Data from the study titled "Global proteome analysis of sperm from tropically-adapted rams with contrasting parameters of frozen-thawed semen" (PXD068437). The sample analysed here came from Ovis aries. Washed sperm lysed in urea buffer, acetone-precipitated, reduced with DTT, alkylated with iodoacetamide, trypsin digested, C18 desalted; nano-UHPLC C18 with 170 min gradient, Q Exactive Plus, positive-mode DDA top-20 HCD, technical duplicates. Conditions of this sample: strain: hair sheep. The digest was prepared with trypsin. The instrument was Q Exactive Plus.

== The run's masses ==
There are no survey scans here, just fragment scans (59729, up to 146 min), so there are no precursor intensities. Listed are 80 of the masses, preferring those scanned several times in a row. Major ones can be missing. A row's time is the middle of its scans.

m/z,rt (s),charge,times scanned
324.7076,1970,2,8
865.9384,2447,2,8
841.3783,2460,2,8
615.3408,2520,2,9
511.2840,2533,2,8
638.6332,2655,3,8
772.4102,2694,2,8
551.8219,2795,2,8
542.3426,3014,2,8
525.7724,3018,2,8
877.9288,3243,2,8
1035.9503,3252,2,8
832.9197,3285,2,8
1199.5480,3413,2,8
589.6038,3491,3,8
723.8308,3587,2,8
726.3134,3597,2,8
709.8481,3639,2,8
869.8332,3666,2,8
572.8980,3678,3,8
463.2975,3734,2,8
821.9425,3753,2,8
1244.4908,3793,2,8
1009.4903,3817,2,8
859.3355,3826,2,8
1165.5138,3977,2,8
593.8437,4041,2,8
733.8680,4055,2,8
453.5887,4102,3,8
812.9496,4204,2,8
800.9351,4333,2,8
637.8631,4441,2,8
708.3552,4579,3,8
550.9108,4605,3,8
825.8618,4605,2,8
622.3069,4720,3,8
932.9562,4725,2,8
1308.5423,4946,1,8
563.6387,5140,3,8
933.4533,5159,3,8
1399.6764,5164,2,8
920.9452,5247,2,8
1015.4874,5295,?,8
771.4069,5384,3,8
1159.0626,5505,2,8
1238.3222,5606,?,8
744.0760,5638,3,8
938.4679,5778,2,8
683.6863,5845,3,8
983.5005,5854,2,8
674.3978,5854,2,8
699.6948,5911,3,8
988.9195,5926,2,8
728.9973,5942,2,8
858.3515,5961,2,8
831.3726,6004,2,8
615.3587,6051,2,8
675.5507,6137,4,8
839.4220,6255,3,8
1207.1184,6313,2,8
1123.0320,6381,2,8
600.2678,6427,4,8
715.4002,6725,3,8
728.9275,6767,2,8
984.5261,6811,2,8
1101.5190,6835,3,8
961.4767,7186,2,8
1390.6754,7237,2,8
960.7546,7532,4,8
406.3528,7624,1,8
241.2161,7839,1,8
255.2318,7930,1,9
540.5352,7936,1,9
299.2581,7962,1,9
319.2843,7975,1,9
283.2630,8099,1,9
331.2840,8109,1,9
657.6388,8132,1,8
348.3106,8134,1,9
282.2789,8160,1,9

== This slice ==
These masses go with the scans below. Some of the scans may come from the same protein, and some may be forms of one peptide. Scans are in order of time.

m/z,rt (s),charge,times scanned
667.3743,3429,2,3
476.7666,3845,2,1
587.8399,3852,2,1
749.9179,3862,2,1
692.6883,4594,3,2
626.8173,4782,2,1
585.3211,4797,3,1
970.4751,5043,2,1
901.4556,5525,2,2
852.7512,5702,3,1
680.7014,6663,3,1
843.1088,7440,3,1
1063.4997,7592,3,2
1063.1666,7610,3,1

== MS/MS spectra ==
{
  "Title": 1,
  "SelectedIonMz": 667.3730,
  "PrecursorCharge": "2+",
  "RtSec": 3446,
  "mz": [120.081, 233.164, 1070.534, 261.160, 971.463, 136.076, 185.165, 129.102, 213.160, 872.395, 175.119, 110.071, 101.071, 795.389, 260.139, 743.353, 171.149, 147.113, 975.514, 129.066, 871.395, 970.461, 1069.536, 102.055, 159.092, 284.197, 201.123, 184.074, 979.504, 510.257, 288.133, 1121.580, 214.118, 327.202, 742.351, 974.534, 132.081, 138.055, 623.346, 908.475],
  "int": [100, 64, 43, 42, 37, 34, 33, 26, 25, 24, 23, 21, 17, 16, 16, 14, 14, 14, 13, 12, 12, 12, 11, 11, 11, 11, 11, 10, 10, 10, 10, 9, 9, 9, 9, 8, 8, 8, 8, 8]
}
Candidate peptides:
1. VLAAALGDLYEAK, 0.99
From: Dynein axonemal heavy chain 3 (DNAH3, A0AC11C225)
Peak annotations:
102.055  immonium E
129.102  y1-H2O
136.076  immonium Y
147.113  y1
185.165  a2
201.123  y2-NH3
213.160  b2
214.118  int AAA
284.197  b3
327.202  int LAAA
510.257  y4
623.346  y5
795.389  y7
908.475  y8
979.504  y9
1121.580  y11

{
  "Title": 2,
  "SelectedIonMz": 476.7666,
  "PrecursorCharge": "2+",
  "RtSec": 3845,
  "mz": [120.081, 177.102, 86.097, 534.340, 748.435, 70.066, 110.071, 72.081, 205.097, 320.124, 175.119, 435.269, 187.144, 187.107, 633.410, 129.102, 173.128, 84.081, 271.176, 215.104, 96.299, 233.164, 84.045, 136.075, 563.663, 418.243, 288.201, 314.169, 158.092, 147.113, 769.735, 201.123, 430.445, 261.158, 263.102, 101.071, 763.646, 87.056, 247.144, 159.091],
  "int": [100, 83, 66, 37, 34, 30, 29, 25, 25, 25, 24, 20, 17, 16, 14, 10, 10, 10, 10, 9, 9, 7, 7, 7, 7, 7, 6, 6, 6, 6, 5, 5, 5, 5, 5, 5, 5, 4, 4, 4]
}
Candidate peptides:
1. GFDVVFLR, 0.99
From: Dynein axonemal heavy chain 3 (DNAH3, A0AC11C225)
Peak annotations:
72.081  immonium V
86.097  immonium L/I
120.081  immonium F
158.092  y1-NH3
175.119  y1
177.102  a2
187.107  int DV-CO
205.097  b2
215.104  int DV
233.164  int FL-CO
247.144  int VF
261.158  int FL
263.102  int FD
271.176  y2-NH3
288.201  y2
314.169  int DVV
320.124  b3
418.243  y3-NH3
435.269  y3
534.340  y4
633.410  y5
748.435  y6

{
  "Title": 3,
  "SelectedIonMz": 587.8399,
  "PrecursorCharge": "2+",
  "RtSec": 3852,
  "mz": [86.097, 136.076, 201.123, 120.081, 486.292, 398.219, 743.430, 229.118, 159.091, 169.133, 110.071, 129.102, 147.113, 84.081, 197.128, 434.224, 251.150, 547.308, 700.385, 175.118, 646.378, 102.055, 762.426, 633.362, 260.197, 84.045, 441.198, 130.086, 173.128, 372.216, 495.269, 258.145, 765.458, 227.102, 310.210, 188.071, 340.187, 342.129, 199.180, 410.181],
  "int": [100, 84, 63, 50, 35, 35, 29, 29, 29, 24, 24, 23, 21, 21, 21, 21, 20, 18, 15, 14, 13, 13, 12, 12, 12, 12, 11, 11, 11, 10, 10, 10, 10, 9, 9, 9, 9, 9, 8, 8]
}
Candidate peptides:
1. VESILFPELK, 0.99
From: Dynein axonemal heavy chain 3 (DNAH3, A0AC11C225)
Peak annotations:
84.045  immonium E-H2O
84.081  immonium K-NH3
86.097  immonium L/I
102.055  immonium E
120.081  immonium F
129.102  y1-H2O
130.086  y1-NH3
147.113  y1
201.123  a2
229.118  b2
260.197  y2
340.187  int PEL
372.216  y3-NH3
486.292  y4
633.362  y5
Probably mixed in: IHFPLATYAPVISAEK, 3+, precursor 586.33. Ions: b2 251.150, b3 398.219, y4 434.224, b4 495.269, y5 547.308, y6 646.378, y7 743.430

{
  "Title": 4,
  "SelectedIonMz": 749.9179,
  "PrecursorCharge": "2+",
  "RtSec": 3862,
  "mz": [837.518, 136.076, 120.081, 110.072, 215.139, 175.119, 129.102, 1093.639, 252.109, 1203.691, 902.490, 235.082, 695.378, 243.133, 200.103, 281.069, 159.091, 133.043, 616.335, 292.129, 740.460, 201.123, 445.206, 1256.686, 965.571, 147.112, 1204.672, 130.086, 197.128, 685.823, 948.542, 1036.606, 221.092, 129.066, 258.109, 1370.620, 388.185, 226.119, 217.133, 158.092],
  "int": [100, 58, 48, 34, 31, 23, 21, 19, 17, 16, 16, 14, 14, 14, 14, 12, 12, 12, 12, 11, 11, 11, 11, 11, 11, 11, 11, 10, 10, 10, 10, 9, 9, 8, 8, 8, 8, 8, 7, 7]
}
Candidate peptides:
1. EIYGAQPPIELLR, 0.99
From: Dynein axonemal heavy chain 3 (DNAH3, A0AC11C225)
Peak annotations:
129.066  int GA
136.076  immonium Y
158.092  y1-NH3
175.119  y1
200.103  int AQ
215.139  a2
221.092  int YG
226.119  int QP
243.133  b2
292.129  int YGA
388.185  b3-H2O
445.206  b4-H2O
740.460  y6
837.518  y7
948.542  y8-NH3
965.571  y8
1036.606  y9
1093.639  y10
1256.686  y11

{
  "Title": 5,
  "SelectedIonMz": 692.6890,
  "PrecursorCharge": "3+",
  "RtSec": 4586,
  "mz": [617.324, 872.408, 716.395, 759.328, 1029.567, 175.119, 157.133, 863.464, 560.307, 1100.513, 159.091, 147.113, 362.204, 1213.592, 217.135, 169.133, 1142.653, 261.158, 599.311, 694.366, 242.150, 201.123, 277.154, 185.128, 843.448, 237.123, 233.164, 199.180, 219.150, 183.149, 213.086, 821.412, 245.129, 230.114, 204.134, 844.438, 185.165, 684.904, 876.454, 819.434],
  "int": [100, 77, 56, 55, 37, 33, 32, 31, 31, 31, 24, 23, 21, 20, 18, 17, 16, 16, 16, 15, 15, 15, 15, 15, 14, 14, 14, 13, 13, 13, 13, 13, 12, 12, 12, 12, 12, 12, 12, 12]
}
Candidate peptides:
1. TYLDHEIPMLFVGPTGTGK, 0.99
From: Dynein axonemal heavy chain 3 (DNAH3, A0AC11C225)
Peak annotations:
147.113  y1
204.134  y2
233.164  int LF-CO
237.123  a2
261.158  int LF
277.154  int YL
362.204  y4
560.307  y6
599.311  y7-H2O
617.324  y7
716.395  y8
759.328  b6
863.464  y9
872.408  b7
1100.513  b9
1213.592  b10

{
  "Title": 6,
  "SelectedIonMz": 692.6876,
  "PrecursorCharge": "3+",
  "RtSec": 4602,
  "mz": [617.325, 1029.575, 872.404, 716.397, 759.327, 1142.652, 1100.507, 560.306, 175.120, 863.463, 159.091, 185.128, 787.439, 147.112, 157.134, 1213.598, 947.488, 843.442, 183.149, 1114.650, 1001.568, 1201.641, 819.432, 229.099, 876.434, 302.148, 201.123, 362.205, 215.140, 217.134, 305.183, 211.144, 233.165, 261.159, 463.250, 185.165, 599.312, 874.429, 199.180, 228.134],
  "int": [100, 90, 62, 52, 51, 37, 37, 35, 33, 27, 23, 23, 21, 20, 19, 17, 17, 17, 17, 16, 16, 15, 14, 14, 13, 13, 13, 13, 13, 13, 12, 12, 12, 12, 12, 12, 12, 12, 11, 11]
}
Same precursor as scan 5 and at about the same time. The peaks in common include that scan's b9, b10, y1, y4, y6, y7, y8 and y9.
Candidate peptides:
1. TYLDHEIPMLFVGPTGTGK, 0.98
From: Dynein axonemal heavy chain 3 (DNAH3, A0AC11C225)
Peak annotations:
147.112  y1
183.149  int IP-CO
211.144  int IP
229.099  int PM
233.165  int LF-CO
261.159  int LF
305.183  y3
362.205  y4
463.250  y5
560.306  y6
599.312  y7-H2O
617.325  y7
716.397  y8
759.327  b6
863.463  y9
872.404  b7
1100.507  b9
1213.598  b10

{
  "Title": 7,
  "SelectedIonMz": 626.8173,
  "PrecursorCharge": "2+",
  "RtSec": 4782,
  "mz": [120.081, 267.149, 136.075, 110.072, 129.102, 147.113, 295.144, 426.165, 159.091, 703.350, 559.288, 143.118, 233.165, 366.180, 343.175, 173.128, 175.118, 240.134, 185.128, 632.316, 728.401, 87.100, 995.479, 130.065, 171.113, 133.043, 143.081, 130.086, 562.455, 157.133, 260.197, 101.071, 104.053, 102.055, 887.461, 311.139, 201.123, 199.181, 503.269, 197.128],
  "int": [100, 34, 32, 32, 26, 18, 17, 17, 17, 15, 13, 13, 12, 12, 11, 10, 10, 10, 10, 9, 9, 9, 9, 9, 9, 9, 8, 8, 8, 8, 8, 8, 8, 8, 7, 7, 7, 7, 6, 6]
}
Candidate peptides:
1. GSIYDFYFLK, 0.90
From: Dynein axonemal heavy chain 3 (DNAH3, A0AC11C225)
Peak annotations:
120.081  immonium F
129.102  y1-H2O
130.086  y1-NH3
136.075  immonium Y
147.113  y1
240.134  b3-H2O
260.197  y2
426.165  int YDF
995.479  y7

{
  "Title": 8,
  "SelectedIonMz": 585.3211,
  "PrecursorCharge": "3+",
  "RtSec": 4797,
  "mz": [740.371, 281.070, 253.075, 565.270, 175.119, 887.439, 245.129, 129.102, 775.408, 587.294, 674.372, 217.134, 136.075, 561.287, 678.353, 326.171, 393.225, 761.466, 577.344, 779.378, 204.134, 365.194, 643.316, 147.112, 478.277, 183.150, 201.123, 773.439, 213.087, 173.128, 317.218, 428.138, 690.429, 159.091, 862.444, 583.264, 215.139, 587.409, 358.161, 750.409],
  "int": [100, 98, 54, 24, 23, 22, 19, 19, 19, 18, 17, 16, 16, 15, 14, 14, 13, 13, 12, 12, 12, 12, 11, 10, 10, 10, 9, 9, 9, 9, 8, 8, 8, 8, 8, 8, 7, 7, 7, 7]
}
Candidate peptides:
1. NLHIVLAMSPIGDAFR, 0.99
From: Dynein axonemal heavy chain 3 (DNAH3, A0AC11C225)
Peak annotations:
175.119  y1
365.194  b3
393.225  y3
478.277  b4
565.270  y5
577.344  b5
678.353  y6
690.429  b6
761.466  b7
775.408  y7
862.444  y8

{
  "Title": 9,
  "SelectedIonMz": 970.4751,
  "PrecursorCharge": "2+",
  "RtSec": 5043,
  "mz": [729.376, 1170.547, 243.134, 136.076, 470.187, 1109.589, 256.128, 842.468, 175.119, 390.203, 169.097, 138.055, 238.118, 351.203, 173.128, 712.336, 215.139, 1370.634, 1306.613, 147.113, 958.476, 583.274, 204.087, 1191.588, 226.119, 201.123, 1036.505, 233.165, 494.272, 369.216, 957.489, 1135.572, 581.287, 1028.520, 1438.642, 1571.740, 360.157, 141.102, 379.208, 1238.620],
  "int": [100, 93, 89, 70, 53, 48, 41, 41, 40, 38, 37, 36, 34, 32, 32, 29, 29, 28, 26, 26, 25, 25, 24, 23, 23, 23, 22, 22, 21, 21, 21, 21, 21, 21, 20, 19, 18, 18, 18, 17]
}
Candidate peptides:
1. LEFLMDYADLPQEDIK, 0.99
From: Dynein axonemal heavy chain 3 (DNAH3, A0AC11C225)
Peak annotations:
136.076  immonium Y
147.113  y1
215.139  a2
243.134  b2
360.157  int LMD
390.203  b3
470.187  int PQED
583.274  int PQEDI
729.376  y6
842.468  y7
957.489  y8
1028.520  y9
1191.588  y10
1306.613  y11

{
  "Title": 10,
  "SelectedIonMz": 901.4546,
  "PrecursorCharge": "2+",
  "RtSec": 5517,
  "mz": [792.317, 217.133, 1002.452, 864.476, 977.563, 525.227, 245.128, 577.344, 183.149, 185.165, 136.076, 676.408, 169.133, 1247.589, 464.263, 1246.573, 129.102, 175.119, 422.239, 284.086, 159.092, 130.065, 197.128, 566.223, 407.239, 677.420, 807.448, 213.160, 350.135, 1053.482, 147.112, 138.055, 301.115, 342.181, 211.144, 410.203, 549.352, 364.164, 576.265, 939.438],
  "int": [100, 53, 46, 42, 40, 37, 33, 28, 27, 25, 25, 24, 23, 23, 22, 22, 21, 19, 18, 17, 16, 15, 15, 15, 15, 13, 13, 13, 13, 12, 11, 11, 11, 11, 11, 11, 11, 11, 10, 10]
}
Candidate peptides:
1. LVSDFVDQTFEVFQK, 0.60
2. other, 0.40
From: Dynein axonemal heavy chain 3 (DNAH3, A0AC11C225), if the peptide is right
Peak annotations:
129.102  y1-H2O
147.112  y1
185.165  a2
213.160  b2
422.239  y3

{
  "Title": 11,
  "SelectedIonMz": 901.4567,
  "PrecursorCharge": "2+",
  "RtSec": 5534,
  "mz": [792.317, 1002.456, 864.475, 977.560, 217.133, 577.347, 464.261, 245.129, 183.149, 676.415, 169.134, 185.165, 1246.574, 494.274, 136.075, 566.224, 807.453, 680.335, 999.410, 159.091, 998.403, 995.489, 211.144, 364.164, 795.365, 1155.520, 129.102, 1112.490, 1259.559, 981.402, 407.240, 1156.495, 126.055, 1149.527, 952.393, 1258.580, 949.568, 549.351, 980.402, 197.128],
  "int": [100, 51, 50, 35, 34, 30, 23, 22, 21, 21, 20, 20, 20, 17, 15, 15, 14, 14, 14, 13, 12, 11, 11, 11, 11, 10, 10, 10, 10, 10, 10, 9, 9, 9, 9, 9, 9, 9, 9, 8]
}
Candidate peptides:
1. LVSDFVDQTFEVFQK, 0.60
2. other, 0.40
From: Dynein axonemal heavy chain 3 (DNAH3, A0AC11C225), if the peptide is right
Peak annotations:
129.102  y1-H2O
185.165  a2
795.365  y13 2+

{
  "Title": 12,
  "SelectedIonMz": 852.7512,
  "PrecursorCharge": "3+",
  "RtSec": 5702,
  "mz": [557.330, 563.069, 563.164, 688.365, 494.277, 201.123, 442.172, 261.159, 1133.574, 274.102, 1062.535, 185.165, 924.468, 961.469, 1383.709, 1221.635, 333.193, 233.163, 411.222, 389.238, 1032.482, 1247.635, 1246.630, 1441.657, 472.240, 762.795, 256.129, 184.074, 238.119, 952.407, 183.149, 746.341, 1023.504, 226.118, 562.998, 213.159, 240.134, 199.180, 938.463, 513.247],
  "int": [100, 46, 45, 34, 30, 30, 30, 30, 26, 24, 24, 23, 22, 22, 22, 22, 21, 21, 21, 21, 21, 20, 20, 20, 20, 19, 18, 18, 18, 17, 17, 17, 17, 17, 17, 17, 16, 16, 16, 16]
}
Candidate peptides:
1. DGTWVVLQNC[Carbamidomethyl]HLATSWMPALEK, 0.90
From: Dynein axonemal heavy chain 3 (DNAH3, A0AC11C225)
Peak annotations:
274.102  b3
389.238  y3
411.222  int PALE
442.172  b4-H2O
472.240  y8-H2O 2+
557.330  y5
688.365  y6
961.469  y8
1062.535  y9
1133.574  y10
1246.630  y11
1247.635  y11 isotope
1383.709  y12

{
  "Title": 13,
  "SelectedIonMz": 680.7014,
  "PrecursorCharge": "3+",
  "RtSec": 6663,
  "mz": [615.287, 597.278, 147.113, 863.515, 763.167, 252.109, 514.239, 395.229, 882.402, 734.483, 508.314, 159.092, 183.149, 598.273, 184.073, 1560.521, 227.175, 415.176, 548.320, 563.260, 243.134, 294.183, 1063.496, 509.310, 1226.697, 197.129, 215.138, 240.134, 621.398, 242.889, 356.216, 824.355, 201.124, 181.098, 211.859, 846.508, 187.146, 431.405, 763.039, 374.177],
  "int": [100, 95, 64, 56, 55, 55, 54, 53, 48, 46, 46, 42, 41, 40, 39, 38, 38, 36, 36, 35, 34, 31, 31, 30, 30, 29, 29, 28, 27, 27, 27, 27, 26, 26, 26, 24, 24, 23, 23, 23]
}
Candidate peptides:
1. HNYVTPTSYLELILTFK at M+1, 0.99
From: Dynein axonemal heavy chain 3 (DNAH3, A0AC11C225)
Peak annotations:
147.113  y1
187.146  int LT-CO
197.129  int LT-H2O
201.124  int VT
215.138  int LT
227.175  int LI
243.134  int LE
252.109  b2
294.183  y2
356.216  int LEL
395.229  y3
415.176  b3
508.314  y4
514.239  b4
597.278  b5-H2O
598.273  b5-NH3
615.287  b5
621.398  y5
734.483  y6
846.508  y7-NH3
863.515  y7
882.402  b8-H2O
1063.496  b9
1226.697  y10

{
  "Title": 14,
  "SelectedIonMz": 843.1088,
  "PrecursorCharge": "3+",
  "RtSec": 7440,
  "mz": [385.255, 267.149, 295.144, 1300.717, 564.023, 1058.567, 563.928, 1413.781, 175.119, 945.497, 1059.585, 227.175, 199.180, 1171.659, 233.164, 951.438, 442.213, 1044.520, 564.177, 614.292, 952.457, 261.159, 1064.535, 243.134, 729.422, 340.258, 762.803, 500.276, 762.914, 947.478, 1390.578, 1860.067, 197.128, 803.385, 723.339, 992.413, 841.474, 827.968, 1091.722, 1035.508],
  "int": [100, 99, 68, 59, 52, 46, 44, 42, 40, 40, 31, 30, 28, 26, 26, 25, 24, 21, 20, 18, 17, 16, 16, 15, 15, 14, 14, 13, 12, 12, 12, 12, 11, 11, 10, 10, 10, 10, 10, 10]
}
Candidate peptides:
1. FFFLSNDELLEILSETKDPLR at M+1, 0.95
From: Dynein axonemal heavy chain 3 (DNAH3, A0AC11C225)
Peak annotations:
175.119  y1
199.180  int LL-CO
227.175  int LL
233.164  int FL-CO
243.134  int EL
261.159  int FL
267.149  a2
295.144  b2
385.255  y3
442.213  b3
500.276  y4
729.422  y6
945.497  y8
1058.567  y9
1171.659  y10
1300.717  y11
1413.781  y12

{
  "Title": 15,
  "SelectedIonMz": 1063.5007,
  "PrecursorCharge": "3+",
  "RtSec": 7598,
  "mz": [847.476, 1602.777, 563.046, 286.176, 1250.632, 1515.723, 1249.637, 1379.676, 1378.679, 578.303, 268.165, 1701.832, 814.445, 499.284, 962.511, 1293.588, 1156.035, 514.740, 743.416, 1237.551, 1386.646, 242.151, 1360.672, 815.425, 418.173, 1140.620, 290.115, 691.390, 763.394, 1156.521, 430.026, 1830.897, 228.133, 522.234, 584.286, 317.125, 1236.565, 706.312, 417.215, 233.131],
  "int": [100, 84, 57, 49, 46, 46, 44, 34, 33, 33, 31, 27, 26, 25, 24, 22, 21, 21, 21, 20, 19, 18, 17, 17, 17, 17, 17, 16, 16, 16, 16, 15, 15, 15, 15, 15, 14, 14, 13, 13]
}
Candidate peptides:
1. AITMGQLYGC[Carbamidomethyl]FDQVSHEWTDGVLANAFR at M+2, 0.90
From: Dynein axonemal heavy chain 3 (DNAH3, A0AC11C225)
Peak annotations:
228.133  int QV
242.151  int QL
268.165  b3-H2O
286.176  b3
290.115  int TMG
417.215  b4
418.173  int TMGQ
578.303  y5
584.286  b6-H2O
691.390  y6
847.476  y8
962.511  y9
1236.565  y21 2+
1249.637  y11
1250.632  y11 isotope
1360.672  y12-H2O
1378.679  y12
1379.676  y12 isotope
1515.723  y13
1602.777  y14
1701.832  y15

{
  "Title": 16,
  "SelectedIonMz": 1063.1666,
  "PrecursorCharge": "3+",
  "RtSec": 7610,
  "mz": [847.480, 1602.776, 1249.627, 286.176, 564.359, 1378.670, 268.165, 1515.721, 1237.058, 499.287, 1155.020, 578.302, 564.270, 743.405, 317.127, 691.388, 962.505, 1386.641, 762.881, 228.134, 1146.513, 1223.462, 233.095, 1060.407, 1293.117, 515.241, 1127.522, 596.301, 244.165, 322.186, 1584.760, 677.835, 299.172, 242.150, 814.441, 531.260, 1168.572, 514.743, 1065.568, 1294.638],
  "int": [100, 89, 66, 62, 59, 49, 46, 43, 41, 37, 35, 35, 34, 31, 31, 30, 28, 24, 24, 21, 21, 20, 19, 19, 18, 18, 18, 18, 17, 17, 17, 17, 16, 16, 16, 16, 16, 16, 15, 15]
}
Candidate peptides:
1. AITMGQLYGC[Carbamidomethyl]FDQVSHEWTDGVLANAFR at M+1, 0.90
From: Dynein axonemal heavy chain 3 (DNAH3, A0AC11C225)
Peak annotations:
228.134  int QV
233.095  int TM
242.150  int QL
268.165  b3-H2O
286.176  b3
299.172  int GQL
317.127  int MGQ
322.186  y2
578.302  y5
691.388  y6
847.480  y8
962.505  y9
1146.513  y20-NH3 2+
1155.020  y20 2+
1249.627  y11
1378.670  y12
1515.721  y13
1584.760  y14-H2O
1602.776  y14

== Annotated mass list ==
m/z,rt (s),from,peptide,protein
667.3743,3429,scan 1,VLAAALGDLYEAK,DNAH3
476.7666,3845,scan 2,GFDVVFLR,DNAH3
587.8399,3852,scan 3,VESILFPELK,DNAH3
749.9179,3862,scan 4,EIYGAQPPIELLR,DNAH3
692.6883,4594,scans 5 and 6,TYLDHEIPMLFVGPTGTGK,DNAH3
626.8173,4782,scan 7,GSIYDFYFLK,DNAH3
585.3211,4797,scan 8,NLHIVLAMSPIGDAFR,DNAH3
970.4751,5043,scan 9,LEFLMDYADLPQEDIK,DNAH3
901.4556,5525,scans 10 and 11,LVSDFVDQTFEVFQK (uncertain),"DNAH3, if the peptide is right"
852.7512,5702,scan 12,DGTWVVLQNC[Carbamidomethyl]HLATSWMPALEK,DNAH3
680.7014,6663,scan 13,HNYVTPTSYLELILTFK at M+1,DNAH3
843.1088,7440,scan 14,FFFLSNDELLEILSETKDPLR at M+1,DNAH3
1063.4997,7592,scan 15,AITMGQLYGC[Carbamidomethyl]FDQVSHEWTDGVLANAFR at M+2,DNAH3
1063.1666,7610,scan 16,AITMGQLYGC[Carbamidomethyl]FDQVSHEWTDGVLANAFR at M+1,DNAH3

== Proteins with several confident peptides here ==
- Scans 1, 2, 3, 4, 5, 6, 7, 8, 9, 12, 13, 14, 15 and 16: 12 peptides of Dynein axonemal heavy chain 3 (DNAH3, A0AC11C225). These scans cover residues 499-508, 690-705, 1127-1147, 1675-1687, 1703-1730, 1961-1970, 2015-2033, 2102-2114, 2188-2195, 2512-2527, 2599-2615 and 3525-3546 of its 4069 residues. Scans 10 and 11 may belong here too.